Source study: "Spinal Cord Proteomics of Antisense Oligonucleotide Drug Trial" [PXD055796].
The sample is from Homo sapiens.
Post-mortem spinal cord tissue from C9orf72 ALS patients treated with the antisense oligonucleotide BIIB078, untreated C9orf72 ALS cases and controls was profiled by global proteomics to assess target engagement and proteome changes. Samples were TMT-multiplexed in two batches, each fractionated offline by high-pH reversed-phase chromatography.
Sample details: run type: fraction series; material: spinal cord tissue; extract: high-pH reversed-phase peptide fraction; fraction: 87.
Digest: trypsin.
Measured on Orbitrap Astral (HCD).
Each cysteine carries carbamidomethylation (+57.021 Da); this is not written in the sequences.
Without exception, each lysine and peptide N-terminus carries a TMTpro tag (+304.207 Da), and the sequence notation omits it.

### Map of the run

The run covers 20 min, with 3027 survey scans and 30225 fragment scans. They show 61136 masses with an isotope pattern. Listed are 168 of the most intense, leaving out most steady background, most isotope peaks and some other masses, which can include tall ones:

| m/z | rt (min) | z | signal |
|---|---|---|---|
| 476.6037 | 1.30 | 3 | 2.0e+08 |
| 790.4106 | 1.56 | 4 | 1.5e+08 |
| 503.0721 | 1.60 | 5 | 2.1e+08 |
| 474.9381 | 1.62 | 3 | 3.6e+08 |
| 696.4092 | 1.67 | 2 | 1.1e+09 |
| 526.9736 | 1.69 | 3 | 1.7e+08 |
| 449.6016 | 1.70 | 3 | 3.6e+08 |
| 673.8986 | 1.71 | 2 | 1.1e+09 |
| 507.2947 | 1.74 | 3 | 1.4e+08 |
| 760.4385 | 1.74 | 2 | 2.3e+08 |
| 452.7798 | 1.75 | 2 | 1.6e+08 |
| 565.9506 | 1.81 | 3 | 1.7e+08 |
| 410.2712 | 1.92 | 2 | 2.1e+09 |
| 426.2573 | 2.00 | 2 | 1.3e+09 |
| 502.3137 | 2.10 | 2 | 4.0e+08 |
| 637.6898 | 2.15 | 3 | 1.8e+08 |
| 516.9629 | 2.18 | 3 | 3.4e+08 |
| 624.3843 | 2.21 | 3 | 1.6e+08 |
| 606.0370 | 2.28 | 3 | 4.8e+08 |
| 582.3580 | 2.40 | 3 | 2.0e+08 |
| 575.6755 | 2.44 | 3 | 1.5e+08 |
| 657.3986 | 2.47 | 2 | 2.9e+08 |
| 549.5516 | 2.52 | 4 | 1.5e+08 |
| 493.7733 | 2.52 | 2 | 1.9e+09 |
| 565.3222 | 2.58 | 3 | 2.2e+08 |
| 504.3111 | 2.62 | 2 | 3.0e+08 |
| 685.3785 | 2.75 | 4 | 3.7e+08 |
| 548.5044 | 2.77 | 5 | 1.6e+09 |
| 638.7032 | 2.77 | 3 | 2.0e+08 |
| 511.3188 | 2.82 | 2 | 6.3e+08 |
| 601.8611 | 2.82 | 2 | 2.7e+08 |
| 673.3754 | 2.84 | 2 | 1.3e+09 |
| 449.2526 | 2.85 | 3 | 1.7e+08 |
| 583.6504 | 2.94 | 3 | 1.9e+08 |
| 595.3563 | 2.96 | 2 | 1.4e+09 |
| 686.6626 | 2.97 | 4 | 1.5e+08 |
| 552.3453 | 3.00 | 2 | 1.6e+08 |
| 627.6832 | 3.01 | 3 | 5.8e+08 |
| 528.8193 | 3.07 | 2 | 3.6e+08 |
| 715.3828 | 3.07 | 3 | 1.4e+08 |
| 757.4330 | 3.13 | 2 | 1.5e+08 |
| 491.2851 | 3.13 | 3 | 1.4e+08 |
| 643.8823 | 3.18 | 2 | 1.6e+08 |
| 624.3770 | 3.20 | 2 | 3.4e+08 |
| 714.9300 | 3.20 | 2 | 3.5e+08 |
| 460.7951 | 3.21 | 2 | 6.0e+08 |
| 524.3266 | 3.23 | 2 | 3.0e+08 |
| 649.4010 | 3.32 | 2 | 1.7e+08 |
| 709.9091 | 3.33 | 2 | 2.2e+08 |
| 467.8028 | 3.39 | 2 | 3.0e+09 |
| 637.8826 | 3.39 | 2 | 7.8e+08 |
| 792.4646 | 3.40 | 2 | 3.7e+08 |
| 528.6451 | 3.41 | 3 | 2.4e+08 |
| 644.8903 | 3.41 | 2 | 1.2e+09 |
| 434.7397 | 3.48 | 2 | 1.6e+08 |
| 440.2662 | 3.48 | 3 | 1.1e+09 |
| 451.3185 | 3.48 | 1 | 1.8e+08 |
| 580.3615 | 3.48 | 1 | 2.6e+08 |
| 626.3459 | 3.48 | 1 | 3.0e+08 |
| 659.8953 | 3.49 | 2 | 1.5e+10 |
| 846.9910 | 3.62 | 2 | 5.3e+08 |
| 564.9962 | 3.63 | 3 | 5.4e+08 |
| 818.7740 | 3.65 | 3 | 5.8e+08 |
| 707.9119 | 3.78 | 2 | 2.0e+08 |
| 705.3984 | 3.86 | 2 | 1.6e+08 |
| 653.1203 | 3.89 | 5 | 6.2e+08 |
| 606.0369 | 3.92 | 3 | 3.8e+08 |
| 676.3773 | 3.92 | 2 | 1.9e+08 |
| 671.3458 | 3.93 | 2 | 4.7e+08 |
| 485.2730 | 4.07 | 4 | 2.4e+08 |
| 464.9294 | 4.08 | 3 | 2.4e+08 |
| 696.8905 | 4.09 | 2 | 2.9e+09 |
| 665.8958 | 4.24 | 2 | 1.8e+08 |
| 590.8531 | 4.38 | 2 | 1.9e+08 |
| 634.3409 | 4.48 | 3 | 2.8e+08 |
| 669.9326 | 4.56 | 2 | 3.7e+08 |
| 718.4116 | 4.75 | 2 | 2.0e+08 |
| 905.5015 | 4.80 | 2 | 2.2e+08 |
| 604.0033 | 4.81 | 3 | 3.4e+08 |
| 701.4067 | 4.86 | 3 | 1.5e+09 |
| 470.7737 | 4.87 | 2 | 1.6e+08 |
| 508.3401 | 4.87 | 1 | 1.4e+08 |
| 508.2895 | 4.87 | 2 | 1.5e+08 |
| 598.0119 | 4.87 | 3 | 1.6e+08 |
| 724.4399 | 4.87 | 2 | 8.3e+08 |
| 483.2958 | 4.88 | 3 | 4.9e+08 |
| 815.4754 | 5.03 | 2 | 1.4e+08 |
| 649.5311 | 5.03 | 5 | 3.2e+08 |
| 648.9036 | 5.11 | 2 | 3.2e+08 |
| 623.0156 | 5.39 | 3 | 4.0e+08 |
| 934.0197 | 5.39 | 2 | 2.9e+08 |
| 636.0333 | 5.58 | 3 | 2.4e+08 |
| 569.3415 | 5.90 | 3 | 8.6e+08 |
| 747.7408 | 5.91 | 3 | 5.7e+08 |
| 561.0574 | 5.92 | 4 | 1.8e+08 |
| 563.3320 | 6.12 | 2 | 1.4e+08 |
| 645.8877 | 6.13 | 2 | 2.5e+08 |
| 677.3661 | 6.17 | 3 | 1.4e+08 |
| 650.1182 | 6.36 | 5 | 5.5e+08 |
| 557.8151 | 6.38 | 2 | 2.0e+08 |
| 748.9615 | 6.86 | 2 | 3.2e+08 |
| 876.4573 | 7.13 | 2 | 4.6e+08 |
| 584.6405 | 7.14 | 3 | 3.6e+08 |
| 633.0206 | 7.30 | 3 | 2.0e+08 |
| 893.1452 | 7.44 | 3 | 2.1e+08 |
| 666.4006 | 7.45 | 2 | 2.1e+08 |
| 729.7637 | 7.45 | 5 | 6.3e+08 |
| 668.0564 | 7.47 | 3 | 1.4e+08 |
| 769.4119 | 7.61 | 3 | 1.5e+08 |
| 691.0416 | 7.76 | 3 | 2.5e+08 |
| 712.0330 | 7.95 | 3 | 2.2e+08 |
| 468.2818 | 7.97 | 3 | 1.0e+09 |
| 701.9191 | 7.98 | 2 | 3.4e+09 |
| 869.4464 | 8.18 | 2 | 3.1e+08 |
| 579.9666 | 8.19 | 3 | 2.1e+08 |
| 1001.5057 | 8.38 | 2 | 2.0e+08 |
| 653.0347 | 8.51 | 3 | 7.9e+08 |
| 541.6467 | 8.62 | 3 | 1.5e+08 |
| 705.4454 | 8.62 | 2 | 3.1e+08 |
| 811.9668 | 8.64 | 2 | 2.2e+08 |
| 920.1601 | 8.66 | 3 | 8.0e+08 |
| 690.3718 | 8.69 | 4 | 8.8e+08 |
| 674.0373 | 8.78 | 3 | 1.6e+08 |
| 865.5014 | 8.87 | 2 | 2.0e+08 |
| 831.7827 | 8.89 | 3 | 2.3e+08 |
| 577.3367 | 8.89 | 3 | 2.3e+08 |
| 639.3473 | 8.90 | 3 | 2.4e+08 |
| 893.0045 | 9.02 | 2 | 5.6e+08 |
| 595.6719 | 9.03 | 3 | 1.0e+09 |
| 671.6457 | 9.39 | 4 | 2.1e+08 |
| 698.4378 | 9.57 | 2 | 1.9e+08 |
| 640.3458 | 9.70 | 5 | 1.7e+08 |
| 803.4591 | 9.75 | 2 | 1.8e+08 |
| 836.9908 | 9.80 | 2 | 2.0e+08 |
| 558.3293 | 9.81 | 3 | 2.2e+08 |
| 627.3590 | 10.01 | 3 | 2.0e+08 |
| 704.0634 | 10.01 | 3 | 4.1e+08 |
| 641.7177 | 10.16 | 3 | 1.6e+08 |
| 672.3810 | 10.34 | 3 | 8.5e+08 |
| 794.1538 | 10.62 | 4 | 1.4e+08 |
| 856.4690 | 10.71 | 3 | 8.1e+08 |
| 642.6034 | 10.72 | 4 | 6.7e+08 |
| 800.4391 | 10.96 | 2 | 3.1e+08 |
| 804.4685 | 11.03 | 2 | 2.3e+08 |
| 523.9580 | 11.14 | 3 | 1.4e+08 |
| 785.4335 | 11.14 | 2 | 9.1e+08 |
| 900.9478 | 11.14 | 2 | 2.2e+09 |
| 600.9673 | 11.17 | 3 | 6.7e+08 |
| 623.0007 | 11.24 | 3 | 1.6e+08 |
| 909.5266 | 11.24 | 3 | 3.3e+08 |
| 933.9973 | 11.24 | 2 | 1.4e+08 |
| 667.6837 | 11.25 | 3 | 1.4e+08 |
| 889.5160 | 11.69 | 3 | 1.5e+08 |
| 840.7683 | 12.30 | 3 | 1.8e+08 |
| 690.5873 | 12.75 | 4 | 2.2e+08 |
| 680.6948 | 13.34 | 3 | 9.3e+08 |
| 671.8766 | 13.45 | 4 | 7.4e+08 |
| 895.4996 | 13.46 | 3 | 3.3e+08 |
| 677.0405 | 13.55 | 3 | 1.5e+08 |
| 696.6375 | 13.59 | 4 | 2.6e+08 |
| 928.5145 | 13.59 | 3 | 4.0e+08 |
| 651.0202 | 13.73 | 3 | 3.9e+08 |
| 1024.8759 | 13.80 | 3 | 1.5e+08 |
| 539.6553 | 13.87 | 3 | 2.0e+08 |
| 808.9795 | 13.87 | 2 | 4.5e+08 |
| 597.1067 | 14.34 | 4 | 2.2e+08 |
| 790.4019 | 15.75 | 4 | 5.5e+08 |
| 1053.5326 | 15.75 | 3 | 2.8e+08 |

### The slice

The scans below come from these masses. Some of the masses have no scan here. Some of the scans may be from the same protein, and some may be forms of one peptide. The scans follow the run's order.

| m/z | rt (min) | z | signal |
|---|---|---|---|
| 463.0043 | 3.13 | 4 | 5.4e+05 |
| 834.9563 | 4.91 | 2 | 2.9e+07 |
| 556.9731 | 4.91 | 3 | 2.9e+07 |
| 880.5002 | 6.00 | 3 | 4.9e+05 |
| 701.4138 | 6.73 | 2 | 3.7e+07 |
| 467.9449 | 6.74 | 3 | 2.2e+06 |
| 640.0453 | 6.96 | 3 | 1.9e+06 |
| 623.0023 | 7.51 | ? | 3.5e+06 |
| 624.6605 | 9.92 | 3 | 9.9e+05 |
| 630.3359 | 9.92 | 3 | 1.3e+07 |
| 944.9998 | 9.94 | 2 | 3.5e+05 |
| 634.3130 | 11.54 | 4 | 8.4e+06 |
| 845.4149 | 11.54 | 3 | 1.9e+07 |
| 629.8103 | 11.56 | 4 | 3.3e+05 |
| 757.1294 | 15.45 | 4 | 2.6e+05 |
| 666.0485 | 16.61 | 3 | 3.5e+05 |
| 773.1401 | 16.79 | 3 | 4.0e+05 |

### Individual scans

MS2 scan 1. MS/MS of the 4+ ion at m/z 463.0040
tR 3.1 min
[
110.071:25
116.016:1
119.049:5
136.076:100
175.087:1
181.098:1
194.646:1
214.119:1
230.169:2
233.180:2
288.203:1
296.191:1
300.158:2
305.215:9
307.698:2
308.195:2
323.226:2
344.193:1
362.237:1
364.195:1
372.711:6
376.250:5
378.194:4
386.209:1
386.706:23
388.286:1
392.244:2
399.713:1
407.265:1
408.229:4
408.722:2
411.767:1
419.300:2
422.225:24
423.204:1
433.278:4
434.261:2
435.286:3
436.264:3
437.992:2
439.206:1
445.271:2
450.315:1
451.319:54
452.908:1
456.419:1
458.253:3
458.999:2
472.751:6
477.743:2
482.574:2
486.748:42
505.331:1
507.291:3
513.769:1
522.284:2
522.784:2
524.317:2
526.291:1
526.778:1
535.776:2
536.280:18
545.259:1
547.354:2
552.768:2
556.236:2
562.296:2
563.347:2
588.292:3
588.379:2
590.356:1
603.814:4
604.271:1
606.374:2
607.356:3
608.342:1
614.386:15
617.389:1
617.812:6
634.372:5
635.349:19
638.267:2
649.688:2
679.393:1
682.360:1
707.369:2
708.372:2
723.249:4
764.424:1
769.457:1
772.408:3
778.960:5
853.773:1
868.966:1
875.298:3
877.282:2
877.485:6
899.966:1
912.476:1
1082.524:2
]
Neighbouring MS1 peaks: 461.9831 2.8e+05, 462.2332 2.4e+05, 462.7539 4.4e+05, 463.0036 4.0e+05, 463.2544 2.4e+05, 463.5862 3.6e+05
Annotated peaks: 451.319 = y1 +K; 614.386 = y2 +Y; 307.698 = y2^2; 376.250 = b1 +A; 507.291 = b2 +M; 635.349 = b3 +Q; 772.408 = b4 +H; 386.706 = b4^2; 422.225 = b5^2 +A; 486.748 = b6^2 +E; 536.280 = b7^2 +V; 617.812 = b8^2 +Y; 378.194 = b4-NH3^2; 477.743 = b6-H2O^2; 607.356 = a3; 458.253 = precursor-H2O^4; 300.158 = int(AEV); 110.071 = Imm-H; 136.076 = Imm-Y; 305.215 = whole tag
Candidate: AMQHAEVYYK at M+1
Confidence: very strong
From: Protein PBDC1 (PBDC1, Q9BVG4)

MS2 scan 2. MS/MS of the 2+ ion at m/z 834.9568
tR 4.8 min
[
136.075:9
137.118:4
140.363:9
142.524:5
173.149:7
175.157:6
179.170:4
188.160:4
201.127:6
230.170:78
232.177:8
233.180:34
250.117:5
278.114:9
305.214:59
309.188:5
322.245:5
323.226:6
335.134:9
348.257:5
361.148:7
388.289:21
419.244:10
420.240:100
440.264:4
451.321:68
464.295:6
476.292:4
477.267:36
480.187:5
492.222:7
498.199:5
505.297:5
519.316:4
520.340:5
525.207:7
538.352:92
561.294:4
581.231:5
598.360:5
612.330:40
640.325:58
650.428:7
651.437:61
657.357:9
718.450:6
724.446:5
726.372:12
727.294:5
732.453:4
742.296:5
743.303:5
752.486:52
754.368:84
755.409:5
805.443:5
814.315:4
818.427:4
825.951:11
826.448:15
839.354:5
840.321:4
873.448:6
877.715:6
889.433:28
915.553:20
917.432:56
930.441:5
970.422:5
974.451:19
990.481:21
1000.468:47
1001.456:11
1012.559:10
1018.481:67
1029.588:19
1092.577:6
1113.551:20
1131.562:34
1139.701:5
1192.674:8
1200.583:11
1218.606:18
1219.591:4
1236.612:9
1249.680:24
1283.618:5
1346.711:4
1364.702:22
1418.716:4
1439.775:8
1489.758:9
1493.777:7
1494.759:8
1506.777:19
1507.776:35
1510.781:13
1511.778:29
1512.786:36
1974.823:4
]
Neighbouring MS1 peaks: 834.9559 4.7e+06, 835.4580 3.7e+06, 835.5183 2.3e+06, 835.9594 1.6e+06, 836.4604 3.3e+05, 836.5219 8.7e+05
Annotated peaks: 451.321 = y1 +K; 538.352 = y2 +S; 651.437 = y3 +L; 752.486 = y4 +T; 915.553 = y5 +Y; 1029.588 = y6 +N; 1249.680 = y8 +GY; 420.240 = b1 +D; 477.267 = b2 +G; 640.325 = b3 +Y; 754.368 = b4 +N; 917.432 = b5 +Y; 1018.481 = b6 +T; 1131.562 = b7 +L; 1218.606 = b8 +S; 520.340 = y2-H2O; 1012.559 = y6-NH3; 1000.468 = b6-H2O; 1001.456 = b6-NH3; 1113.551 = b7-H2O; 1200.583 = b8-H2O; 612.330 = a3; 726.372 = a4; 889.433 = a5; 990.481 = a6; 825.951 = precursor-H2O^2; 826.448 = precursor-NH3^2; 250.117 = int(YN-CO); 278.114 = int(YN); 335.134 = int(GYN); 498.199 = int(GYNY); 136.075 = Imm-Y; 305.214 = whole tag
Candidate: DGYNYTLSK
Confidence: very strong
From: Protein S100-A11 (S100A11, P31949)

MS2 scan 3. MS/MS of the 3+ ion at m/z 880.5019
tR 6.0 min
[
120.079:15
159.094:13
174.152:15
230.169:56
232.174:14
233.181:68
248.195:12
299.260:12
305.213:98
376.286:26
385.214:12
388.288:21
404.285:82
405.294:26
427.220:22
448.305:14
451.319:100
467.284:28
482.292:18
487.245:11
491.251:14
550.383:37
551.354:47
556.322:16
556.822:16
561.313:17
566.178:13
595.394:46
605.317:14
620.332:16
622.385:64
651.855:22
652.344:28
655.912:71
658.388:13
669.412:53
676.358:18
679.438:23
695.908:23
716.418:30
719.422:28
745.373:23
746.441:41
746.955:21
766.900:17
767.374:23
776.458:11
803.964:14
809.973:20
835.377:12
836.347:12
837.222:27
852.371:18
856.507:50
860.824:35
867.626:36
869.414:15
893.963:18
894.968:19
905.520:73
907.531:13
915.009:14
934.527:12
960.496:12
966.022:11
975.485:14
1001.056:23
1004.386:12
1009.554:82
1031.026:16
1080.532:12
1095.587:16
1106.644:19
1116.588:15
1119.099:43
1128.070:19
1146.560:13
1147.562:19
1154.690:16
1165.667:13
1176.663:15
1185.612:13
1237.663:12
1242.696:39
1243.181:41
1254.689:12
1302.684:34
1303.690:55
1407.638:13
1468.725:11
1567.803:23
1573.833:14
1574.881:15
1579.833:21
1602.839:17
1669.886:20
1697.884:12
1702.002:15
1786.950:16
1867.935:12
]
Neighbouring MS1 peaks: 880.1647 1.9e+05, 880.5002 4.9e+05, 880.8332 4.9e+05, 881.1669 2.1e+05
Annotated peaks: 451.319 = y1 +K; 550.383 = y2 +V; 679.438 = y3 +E; 1302.684 = y9; 651.855 = y9^2; 1009.554 = y13^2; 404.285 = b1 +V; 551.354 = b2 +F; 622.385 = b3 +A; 776.458 = b5 +PG; 905.520 = b6 +E; 669.412 = b7^2 +K; 746.441 = b9^2 +PG; 1001.056 = y13-NH3^2; 376.286 = a1; 120.079 = Imm-F; 305.213 = whole tag
Candidate: VFAPGEKPGNEPEEVK
Confidence: very strong
From: A-kinase anchor protein inhibitor 1 (AKAIN1, P0CW23)

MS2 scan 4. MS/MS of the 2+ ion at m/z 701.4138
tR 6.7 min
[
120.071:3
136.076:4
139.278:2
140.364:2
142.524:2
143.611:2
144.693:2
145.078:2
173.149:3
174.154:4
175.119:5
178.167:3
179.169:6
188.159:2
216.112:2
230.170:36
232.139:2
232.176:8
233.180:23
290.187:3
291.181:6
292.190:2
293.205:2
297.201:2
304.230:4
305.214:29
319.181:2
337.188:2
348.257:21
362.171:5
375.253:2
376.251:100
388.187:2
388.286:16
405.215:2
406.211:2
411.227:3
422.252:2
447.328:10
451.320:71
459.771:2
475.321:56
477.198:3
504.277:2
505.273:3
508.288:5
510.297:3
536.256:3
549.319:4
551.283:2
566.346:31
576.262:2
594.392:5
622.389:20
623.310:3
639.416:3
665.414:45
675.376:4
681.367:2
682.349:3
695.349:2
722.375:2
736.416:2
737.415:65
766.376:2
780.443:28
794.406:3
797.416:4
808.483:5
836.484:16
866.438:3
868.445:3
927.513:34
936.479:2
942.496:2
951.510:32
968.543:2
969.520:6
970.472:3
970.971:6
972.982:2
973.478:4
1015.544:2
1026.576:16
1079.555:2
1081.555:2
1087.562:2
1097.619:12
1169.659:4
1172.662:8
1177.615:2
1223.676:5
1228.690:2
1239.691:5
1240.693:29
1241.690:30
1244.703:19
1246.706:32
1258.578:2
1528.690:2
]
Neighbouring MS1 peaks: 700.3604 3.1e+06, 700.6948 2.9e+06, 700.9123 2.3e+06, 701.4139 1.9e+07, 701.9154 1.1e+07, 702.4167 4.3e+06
Annotated peaks: 451.320 = y1 +K; 566.346 = y2 +D; 665.414 = y3 +V; 780.443 = y4 +D; 927.513 = y5 +F; 1026.576 = y6 +V; 376.251 = b1 +A; 475.321 = b2 +V; 622.389 = b3 +F; 737.415 = b4 +D; 836.484 = b5 +V; 951.510 = b6 +D; 549.319 = y2-NH3; 348.257 = a1; 447.328 = a2; 594.392 = a3; 808.483 = a5; 362.171 = int(VFD); 477.198 = int(FDVD); 305.214 = whole tag
Candidate: AVFDVDK
Confidence: very strong
From: Succinyl-CoA:3-ketoacid coenzyme A transferase 1, mitochondrial (OXCT1, P55809)

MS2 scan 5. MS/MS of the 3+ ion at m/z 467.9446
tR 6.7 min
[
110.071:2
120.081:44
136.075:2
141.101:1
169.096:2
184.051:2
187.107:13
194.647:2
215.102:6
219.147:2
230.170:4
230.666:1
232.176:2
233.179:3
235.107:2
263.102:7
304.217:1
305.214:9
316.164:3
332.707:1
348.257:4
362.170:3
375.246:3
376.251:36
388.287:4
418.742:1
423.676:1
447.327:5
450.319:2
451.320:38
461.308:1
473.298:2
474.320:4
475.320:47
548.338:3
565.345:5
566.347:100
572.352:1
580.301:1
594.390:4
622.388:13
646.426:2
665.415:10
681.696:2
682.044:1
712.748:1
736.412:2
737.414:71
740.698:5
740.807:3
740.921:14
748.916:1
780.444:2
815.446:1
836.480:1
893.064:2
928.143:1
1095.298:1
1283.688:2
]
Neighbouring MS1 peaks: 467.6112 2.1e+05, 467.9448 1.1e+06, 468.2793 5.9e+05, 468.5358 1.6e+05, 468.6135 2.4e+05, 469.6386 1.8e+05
Same neutral mass as scan 4, at another charge and at about the same time. The peaks in common include scan 4's b2, b3, b4, b5, y1, y2, y3 and y4.
Annotated peaks: 451.320 = y1 +K; 566.347 = y2 +D; 665.415 = y3 +V; 780.444 = y4 +D; 376.251 = b1 +A; 475.320 = b2 +V; 622.388 = b3 +F; 737.414 = b4 +D; 836.480 = b5 +V; 548.338 = y2-H2O; 348.257 = a1; 447.327 = a2; 594.390 = a3; 187.107 = int(DV-CO); 215.102 = int(DV); 235.107 = int(FD-CO); 263.102 = int(FD); 362.170 = int(VFD); 120.081 = Imm-F; 305.214 = whole tag
Candidate: AVFDVDK
Confidence: very strong
From: Succinyl-CoA:3-ketoacid coenzyme A transferase 1, mitochondrial (OXCT1, P55809)

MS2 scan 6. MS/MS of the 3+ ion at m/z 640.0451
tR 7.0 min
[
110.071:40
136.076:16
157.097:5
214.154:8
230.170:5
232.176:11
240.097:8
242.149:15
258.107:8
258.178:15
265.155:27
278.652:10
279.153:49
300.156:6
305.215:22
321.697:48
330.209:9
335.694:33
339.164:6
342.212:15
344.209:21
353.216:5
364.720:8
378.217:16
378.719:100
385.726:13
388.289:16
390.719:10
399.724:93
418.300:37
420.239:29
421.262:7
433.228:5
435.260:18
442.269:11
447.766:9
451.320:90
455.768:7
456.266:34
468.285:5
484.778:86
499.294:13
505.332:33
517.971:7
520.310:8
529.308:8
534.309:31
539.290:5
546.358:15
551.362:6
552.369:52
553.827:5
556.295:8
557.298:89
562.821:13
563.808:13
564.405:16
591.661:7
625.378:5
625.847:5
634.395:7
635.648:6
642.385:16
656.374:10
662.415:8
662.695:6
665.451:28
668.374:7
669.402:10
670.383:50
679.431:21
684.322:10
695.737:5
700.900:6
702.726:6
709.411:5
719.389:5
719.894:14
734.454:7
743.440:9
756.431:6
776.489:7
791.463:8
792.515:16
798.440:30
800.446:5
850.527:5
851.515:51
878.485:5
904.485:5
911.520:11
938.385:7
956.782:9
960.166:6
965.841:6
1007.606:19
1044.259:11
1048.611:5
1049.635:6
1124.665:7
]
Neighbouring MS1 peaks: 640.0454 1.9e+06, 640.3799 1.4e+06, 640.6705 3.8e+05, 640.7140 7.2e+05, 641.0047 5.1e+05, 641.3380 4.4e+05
Annotated peaks: 451.320 = y1 +K; 552.369 = y2 +T; 665.451 = y3 +L; 851.515 = y5 +GE; 1007.606 = y7 +GV; 420.239 = b1 +D; 557.298 = b2 +H; 279.153 = b2^2; 670.383 = b3 +I; 335.694 = b3^2; 798.440 = b4 +Q; 399.724 = b4^2; 911.520 = b5 +L; 456.266 = b5^2; 484.778 = b6^2 +G; 534.309 = b7^2 +V; 562.821 = b8^2 +G; 776.489 = y4-H2O; 539.290 = b2-H2O; 390.719 = b4-H2O^2; 529.308 = a2; 642.385 = a3; 157.097 = int(GV); 214.154 = int(IQ-CO); 242.149 = int(IQ); 300.156 = int(GEL); 110.071 = Imm-H; 305.215 = whole tag
Candidate: DHIQLGVGELTK
Confidence: very strong
From: A-kinase anchor protein inhibitor 1 (AKAIN1, P0CW23)

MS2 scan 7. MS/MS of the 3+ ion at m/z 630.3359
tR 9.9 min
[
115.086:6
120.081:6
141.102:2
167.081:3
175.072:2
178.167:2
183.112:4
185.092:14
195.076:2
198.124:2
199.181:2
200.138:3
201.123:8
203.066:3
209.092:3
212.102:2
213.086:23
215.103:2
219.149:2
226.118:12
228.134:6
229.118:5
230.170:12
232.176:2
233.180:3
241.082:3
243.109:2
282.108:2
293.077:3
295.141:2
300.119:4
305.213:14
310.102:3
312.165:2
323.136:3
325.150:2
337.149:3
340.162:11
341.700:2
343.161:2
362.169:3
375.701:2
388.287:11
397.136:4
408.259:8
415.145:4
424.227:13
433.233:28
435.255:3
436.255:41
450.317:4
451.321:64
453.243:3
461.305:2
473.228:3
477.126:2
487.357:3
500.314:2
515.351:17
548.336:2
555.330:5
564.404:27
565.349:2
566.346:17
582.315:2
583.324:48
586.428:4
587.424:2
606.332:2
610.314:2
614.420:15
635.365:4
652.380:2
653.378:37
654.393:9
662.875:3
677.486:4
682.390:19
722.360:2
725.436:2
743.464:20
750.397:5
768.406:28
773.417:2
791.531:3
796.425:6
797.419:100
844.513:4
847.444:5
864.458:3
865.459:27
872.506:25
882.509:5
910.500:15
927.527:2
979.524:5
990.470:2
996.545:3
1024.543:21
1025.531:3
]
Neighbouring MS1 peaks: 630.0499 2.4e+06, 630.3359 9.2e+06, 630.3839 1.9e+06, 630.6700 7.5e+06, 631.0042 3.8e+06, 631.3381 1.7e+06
Annotated peaks: 451.321 = y1 +K; 566.346 = y2 +D; 653.378 = y3 +S; 768.406 = y4 +D; 865.459 = y5 +P; 433.233 = y5^2; 436.255 = b1 +M; 583.324 = b2 +F; 682.390 = b3 +V; 797.419 = b4 +D; 910.500 = b5 +L; 1024.543 = b6 +N; 548.336 = y2-H2O; 635.365 = y3-H2O; 750.397 = y4-H2O; 375.701 = y4-H2O^2; 847.444 = y5-H2O; 424.227 = y5-H2O^2; 408.259 = a1; 555.330 = a2; 654.393 = a3; 882.509 = a5; 996.545 = a6; 175.072 = int(DS-CO); 185.092 = int(PD-CO); 200.138 = int(LN-CO); 201.123 = int(DL-CO); 203.066 = int(DS); 212.102 = int(NP); 213.086 = int(PD); 215.103 = int(VD); 228.134 = int(LN); 229.118 = int(DL); 282.108 = int(PDS-H2O); 300.119 = int(PDS); 343.161 = int(DLN); 362.169 = int(FVD); 415.145 = int(PDSD); 120.081 = Imm-F; 305.213 = whole tag
Candidate: MFVDLNPDSDK
Confidence: very strong
From: Guanine nucleotide-binding protein G(q) subunit alpha (GNAQ, P50148) (or a close relative)

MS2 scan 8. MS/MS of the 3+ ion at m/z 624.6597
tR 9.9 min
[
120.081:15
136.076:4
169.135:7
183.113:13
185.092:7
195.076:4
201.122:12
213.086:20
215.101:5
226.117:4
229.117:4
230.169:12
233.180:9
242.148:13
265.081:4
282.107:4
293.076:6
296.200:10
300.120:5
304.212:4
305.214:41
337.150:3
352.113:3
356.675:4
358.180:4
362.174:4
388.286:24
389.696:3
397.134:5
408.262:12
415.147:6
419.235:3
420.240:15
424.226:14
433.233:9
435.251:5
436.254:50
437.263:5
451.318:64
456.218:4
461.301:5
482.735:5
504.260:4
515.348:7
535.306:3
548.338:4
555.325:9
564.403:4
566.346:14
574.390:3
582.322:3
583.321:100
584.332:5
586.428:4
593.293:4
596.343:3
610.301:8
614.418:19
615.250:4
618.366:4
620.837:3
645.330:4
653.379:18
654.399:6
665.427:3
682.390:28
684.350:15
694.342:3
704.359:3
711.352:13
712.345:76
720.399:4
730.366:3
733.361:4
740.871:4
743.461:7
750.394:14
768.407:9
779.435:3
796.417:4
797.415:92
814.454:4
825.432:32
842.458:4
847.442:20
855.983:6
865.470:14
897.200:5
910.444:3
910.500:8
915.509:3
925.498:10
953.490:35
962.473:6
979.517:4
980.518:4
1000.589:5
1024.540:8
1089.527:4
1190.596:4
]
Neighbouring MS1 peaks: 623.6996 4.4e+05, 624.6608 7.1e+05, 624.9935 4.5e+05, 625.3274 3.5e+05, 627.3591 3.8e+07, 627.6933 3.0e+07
Compared with scan 7, the neutral mass is about 17.03 Da lighter. Recurring here: that scan's b3, b4, b5, y1, y2, y3, y4 and y5^2.
Annotated peaks: 451.318 = y1 +K; 566.346 = y2 +D; 653.379 = y3 +S; 768.407 = y4 +D; 433.233 = y5^2 +P; 962.473 = y6 +N[-17.0265]; 1190.596 = y8 +DL; 645.330 = y9^2 +V; 436.254 = b1 +M; 583.321 = b2 +F; 682.390 = b3 +V; 797.415 = b4 +D; 910.500 = b5 +L; 548.338 = y2-H2O; 750.394 = y4-H2O; 847.442 = y5-H2O; 424.226 = y5-H2O^2; 408.262 = a1; 555.325 = a2; 654.399 = a3; 185.092 = int(PD-CO); 195.076 = int(N[-17.0265]P); 201.122 = int(DL-CO); 213.086 = int(PD); 215.101 = int(VD); 229.117 = int(DL); 282.107 = int(PDS-H2O); 300.120 = int(PDS); 397.134 = int(N[-17.0265]PDS); 415.147 = int(PDSD); 120.081 = Imm-F; 305.214 = whole tag
Candidate: MFVDLN[-17.0265]PDSDK
Confidence: moderate
From: Guanine nucleotide-binding protein G(q) subunit alpha (GNAQ, P50148) (or a close relative), if the peptide is right

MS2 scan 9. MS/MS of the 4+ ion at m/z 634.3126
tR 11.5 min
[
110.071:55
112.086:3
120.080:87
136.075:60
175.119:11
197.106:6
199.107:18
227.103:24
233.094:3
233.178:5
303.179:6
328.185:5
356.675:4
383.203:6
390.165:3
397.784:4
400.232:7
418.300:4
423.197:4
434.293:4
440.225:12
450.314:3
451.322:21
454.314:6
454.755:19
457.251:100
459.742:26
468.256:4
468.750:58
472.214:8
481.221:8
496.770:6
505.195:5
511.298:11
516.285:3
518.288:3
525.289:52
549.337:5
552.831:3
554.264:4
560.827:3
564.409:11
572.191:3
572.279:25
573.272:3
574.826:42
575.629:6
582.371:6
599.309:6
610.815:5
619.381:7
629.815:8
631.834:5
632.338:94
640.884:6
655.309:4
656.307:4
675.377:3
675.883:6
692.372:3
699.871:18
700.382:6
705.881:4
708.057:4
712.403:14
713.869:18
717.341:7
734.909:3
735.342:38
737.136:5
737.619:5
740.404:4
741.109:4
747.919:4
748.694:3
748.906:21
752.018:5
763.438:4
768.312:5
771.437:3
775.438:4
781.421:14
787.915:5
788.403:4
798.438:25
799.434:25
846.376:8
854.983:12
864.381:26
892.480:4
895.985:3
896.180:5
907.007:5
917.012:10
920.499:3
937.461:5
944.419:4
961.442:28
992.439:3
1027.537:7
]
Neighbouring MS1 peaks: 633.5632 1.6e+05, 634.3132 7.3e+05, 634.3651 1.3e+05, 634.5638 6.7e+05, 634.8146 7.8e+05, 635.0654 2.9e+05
Annotated peaks: 175.119 = y1 +R; 303.179 = y2 +Q; 400.232 = y3 +P; 457.251 = y4 +G; 572.279 = y5 +D; 735.342 = y6 +Y; 864.381 = y7 +E; 961.442 = y8 +P; 481.221 = y8^2; 418.300 = b1 +I; 549.337 = b2 +M; 712.403 = b3 +Y; 799.434 = b4 +S; 468.750 = b5^2 +H; 525.289 = b6^2 +L; 574.826 = b7^2 +V; 632.338 = b8^2 +D; 713.869 = b9^2 +Y; 383.203 = y3-NH3; 440.225 = y4-NH3; 554.264 = y5-H2O; 717.341 = y6-H2O; 846.376 = y7-H2O; 944.419 = y8-NH3; 472.214 = y8-H2O^2; 781.421 = b4-H2O; 459.742 = b5-H2O^2; 516.285 = b6-H2O^2; 771.437 = a4; 629.815 = precursor-H2O^4; 199.107 = int(PE-CO); 227.103 = int(PE); 328.185 = int(LVD); 390.165 = int(PEY); 505.195 = int(PEYD); 110.071 = Imm-H; 112.086 = Imm-R-NH3; 120.080 = Imm-F; 136.075 = Imm-Y
Candidate: IMYSHLVDYFPEYDGPQR
Confidence: very strong
From: Guanine nucleotide-binding protein G(q) subunit alpha (GNAQ, P50148)

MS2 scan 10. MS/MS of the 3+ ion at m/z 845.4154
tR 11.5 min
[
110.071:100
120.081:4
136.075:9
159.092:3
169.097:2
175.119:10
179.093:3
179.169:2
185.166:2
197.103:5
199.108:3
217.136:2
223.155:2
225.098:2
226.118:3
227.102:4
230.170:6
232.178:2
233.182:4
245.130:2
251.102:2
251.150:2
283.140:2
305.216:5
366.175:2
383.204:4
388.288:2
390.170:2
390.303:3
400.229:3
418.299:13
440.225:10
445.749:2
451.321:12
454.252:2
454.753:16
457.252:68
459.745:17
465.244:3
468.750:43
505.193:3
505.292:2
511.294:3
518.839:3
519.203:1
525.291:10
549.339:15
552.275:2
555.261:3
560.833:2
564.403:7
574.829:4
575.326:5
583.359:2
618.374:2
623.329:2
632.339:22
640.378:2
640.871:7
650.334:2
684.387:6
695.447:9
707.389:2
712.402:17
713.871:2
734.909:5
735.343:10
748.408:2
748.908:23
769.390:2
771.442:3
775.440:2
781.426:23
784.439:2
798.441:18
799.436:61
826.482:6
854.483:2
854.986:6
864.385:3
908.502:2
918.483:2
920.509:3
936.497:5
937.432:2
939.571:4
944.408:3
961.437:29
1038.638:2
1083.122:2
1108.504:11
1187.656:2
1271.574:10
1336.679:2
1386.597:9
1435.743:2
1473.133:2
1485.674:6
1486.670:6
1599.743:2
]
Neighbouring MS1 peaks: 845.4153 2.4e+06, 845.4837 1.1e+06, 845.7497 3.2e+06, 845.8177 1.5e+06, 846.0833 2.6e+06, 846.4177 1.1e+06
The same neutral mass as scan 9, at another charge and at about the same time. The peaks in common include that scan's b8^2, b9^2, y1, y3, y4, y6, y7 and y8.
Annotated peaks: 175.119 = y1 +R; 400.229 = y3 +PQ; 457.252 = y4 +G; 735.343 = y6 +YD; 864.385 = y7 +E; 961.437 = y8 +P; 1108.504 = y9 +F; 1271.574 = y10 +Y; 1386.597 = y11 +D; 1485.674 = y12 +V; 418.299 = b1 +I; 549.339 = b2 +M; 712.402 = b3 +Y; 799.436 = b4 +S; 936.497 = b5 +H; 468.750 = b5^2; 525.291 = b6^2 +L; 574.829 = b7^2 +V; 632.339 = b8^2 +D; 713.871 = b9^2 +Y; 383.204 = y3-NH3; 440.225 = y4-NH3; 944.408 = y8-NH3; 781.426 = b4-H2O; 918.483 = b5-H2O; 459.745 = b5-H2O^2; 623.329 = b8-H2O^2; 390.303 = a1; 771.442 = a4; 908.502 = a5; 197.103 = int(SH-CO); 199.108 = int(PE-CO); 223.155 = int(HL-CO); 225.098 = int(SH); 226.118 = int(PQ); 227.102 = int(PE); 245.130 = int(FP); 251.102 = int(YS); 251.150 = int(HL); 283.140 = int(GPQ); 465.244 = int(HLVD); 505.193 = int(PEYD); 519.203 = int(MYSH); 110.071 = Imm-H; 120.081 = Imm-F; 136.075 = Imm-Y; 305.216 = whole tag; 575.326 = b7^2 iso1; 1486.670 = y12 iso1
Candidate: IMYSHLVDYFPEYDGPQR
Confidence: very strong
From: Guanine nucleotide-binding protein G(q) subunit alpha (GNAQ, P50148)

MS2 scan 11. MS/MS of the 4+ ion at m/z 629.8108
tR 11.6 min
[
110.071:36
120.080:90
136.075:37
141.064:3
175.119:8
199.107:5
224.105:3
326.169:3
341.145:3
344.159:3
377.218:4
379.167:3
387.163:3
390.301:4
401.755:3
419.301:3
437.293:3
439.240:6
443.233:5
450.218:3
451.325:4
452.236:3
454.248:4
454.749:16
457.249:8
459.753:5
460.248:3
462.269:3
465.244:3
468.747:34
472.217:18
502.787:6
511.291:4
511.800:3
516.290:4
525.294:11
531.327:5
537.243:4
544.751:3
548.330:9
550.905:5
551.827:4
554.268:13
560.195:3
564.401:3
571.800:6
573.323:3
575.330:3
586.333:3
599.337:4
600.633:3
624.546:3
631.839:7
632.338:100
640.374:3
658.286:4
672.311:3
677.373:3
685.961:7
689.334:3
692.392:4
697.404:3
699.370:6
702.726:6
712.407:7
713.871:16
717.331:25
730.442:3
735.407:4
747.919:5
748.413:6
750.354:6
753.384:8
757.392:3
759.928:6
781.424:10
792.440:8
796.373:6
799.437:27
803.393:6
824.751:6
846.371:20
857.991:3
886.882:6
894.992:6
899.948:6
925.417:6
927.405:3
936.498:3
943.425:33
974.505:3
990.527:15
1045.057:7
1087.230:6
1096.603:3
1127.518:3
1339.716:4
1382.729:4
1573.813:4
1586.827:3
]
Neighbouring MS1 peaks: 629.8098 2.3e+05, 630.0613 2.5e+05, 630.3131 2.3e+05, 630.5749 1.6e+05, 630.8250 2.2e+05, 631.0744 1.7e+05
Compared with scan 9, this peptide measures about 18.01 Da lighter. Recurring here: that scan's b3, b4, b5^2, b6^2, b8^2, b9^2, y1 and y4. Shifted by that mass, divided by the ion's charge: that scan's y5 to 554.268, y6 to 717.331, y7 to 846.371, y8 to 943.425, y8^2 to 472.217.
Annotated peaks: 175.119 = y1 +R; 457.249 = y4 +GPQ; 554.268 = y5 +D[-18.0106]; 717.331 = y6 +Y; 846.371 = y7 +E; 943.425 = y8 +P; 472.217 = y8^2; 712.407 = b3 +IMY; 799.437 = b4 +S; 936.498 = b5 +H; 468.747 = b5^2; 525.294 = b6^2 +L; 632.338 = b8^2 +VD; 713.871 = b9^2 +Y; 1573.813 = b10 +F; 439.240 = y4-H2O; 537.243 = y5-NH3; 925.417 = y8-H2O; 531.327 = b2-H2O; 781.424 = b4-H2O; 459.753 = b5-H2O^2; 516.290 = b6-H2O^2; 390.301 = a1; 465.244 = int(HLVD); 110.071 = Imm-H; 120.080 = Imm-F; 136.075 = Imm-Y
Candidate: IMYSHLVDYFPEYD[-18.0106]GPQR
Confidence: strong
From: Guanine nucleotide-binding protein G(q) subunit alpha (GNAQ, P50148)

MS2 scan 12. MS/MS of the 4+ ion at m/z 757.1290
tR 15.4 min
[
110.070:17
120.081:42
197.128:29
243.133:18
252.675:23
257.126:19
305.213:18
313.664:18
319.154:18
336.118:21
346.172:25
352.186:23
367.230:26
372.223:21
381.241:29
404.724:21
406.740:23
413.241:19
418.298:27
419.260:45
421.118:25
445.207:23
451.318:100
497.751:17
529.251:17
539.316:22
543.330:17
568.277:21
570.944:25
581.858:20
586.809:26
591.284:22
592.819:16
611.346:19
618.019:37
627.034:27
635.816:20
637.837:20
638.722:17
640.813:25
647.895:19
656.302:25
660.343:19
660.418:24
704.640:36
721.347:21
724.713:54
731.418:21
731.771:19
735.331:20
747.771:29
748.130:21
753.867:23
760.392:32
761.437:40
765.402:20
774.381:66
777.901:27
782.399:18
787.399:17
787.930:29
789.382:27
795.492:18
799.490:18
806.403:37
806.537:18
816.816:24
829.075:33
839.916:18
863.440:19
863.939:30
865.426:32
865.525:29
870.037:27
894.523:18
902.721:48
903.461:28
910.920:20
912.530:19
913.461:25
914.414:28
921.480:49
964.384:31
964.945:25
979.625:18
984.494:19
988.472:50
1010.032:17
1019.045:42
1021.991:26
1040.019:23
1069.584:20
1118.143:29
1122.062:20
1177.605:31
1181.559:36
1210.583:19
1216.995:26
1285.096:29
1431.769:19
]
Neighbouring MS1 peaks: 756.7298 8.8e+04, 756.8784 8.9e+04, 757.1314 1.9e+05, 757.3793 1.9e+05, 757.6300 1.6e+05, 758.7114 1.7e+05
Annotated peaks: 451.318 = y1 +K; 611.346 = y2 +C; 419.260 = b1 +N; 761.437 = b4 +LQT; 921.480 = b5 +C; 1181.559 = b7 +ME; 765.402 = y4-H2O; 863.939 = y13-H2O^2; 913.461 = y14-H2O^2; 903.461 = b5-H2O; 305.213 = whole tag
Candidate: NLQTCMEVLEALYDGSLGDCK at M+1
Confidence: strong
From: N-alpha-acetyltransferase 15, NatA auxiliary subunit (NAA15, Q9BXJ9)

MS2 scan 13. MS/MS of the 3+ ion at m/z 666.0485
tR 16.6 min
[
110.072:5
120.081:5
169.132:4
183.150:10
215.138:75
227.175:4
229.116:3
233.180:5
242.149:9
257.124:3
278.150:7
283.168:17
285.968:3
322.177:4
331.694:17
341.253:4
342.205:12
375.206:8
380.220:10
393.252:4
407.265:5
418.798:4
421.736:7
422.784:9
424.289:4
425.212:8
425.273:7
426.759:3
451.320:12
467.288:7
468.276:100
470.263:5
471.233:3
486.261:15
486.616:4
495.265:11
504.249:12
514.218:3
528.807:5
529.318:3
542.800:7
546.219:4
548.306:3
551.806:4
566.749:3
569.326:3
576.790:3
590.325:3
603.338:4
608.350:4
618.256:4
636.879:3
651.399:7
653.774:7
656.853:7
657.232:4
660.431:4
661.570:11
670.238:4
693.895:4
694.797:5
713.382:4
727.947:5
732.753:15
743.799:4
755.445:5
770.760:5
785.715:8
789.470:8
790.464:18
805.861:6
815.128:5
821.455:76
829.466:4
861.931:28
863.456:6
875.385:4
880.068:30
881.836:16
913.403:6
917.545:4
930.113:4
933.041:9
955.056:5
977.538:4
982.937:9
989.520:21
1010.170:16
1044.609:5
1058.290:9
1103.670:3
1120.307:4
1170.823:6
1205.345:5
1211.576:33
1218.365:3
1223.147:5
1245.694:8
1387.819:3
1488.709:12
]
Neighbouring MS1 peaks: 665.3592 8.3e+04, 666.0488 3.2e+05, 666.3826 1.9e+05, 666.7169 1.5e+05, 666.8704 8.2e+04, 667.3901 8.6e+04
Annotated peaks: 215.138 = y2 +PV; 425.273 = y4 +PL; 468.276 = b1 +Y; 989.520 = b6; 407.265 = y4-H2O; 342.205 = int(LLD); 470.263 = int(LDLQ)
Candidate: YPPPTELLDLQPLPV
Confidence: moderate
From: U5 small nuclear ribonucleoprotein 200 kDa helicase (SNRNP200, O75643), if the peptide is right

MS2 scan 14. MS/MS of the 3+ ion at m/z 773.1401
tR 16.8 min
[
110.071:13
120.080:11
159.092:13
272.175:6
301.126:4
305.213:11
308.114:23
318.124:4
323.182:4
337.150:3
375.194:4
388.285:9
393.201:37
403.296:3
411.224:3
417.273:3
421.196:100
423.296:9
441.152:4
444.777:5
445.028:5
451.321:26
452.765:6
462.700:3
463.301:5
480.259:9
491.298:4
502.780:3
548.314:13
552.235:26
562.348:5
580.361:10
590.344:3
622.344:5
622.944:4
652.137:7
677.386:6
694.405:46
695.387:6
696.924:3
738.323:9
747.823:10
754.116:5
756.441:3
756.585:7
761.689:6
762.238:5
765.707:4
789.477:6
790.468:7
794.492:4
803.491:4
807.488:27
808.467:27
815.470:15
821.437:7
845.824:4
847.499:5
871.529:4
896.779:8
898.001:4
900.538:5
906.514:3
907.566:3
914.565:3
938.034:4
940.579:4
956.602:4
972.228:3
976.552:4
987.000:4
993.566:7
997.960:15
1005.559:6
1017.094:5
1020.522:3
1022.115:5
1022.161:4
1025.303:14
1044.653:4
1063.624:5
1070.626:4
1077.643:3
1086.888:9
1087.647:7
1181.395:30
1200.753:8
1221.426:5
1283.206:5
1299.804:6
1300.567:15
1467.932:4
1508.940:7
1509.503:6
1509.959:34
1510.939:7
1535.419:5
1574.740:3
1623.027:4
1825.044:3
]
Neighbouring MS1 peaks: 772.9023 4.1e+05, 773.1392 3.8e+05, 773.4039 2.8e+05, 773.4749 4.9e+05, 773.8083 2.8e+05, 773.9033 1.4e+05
Annotated peaks: 1087.647 = y6; 1200.753 = y7 +I; 1299.804 = y8 +V; 1509.959 = y10 +PL; 1623.027 = y11 +I; 491.298 = b1 +W; 548.314 = b2 +G; 695.387 = b3 +F; 808.467 = b4 +I; 794.492 = y4-NH3; 907.566 = y5-NH3; 1070.626 = y6-NH3; 803.491 = y11-NH3^2; 677.386 = b3-H2O; 790.468 = b4-H2O; 1063.624 = b13-NH3^2; 463.301 = a1; 120.080 = Imm-F; 159.092 = Imm-W; 305.213 = whole tag
Candidate: WGFIPLVIYLGFKR
Confidence: very strong
From: Mitochondrial import receptor subunit TOM7 homolog (TOMM7, Q9P0U1)

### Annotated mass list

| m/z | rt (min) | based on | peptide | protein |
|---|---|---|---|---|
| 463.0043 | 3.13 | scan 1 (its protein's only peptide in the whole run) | AMQHAEVYYK at M+1 | PBDC1 (rests on one peptide) |
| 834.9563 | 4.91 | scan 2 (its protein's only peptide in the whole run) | DGYNYTLSK | S100A11 (rests on one peptide) |
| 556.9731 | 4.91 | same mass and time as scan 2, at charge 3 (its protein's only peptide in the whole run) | DGYNYTLSK | S100A11 (rests on one peptide) |
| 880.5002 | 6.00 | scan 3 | VFAPGEKPGNEPEEVK | AKAIN1 |
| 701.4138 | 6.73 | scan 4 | AVFDVDK | OXCT1 |
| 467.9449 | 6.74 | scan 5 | AVFDVDK | OXCT1 |
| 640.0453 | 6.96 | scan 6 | DHIQLGVGELTK | AKAIN1 |
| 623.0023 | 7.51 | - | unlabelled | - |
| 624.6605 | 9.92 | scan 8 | MFVDLN[-17.0265]PDSDK (uncertain) | GNAQ (or a close relative), if the peptide is right |
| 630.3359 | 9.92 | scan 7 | MFVDLNPDSDK | GNAQ (or a close relative) |
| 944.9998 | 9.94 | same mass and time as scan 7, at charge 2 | MFVDLNPDSDK | GNAQ (or a close relative) |
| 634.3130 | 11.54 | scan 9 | IMYSHLVDYFPEYDGPQR | GNAQ |
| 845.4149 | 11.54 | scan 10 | IMYSHLVDYFPEYDGPQR | GNAQ |
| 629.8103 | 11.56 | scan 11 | IMYSHLVDYFPEYD[-18.0106]GPQR | GNAQ |
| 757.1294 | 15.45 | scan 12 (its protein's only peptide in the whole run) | NLQTCMEVLEALYDGSLGDCK at M+1 | NAA15 (rests on one peptide) |
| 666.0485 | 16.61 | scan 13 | YPPPTELLDLQPLPV (uncertain) | SNRNP200, if the peptide is right |
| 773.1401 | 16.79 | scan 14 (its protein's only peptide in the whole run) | WGFIPLVIYLGFKR | TOMM7 (rests on one peptide) |

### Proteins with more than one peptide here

- Scans 3 and 6: 2 peptides of A-kinase anchor protein inhibitor 1 (AKAIN1, P0CW23). These scans cover residues 2-17 and 53-64 of its 69 residues.
- Scans 7, 9, 10 and 11: 2 peptides of Guanine nucleotide-binding protein G(q) subunit alpha (GNAQ, P50148). These scans cover residues 283-300 and 312-322 of its 359 residues. 1 of the peptides could also come from a close relative. Scan 8 may belong here too.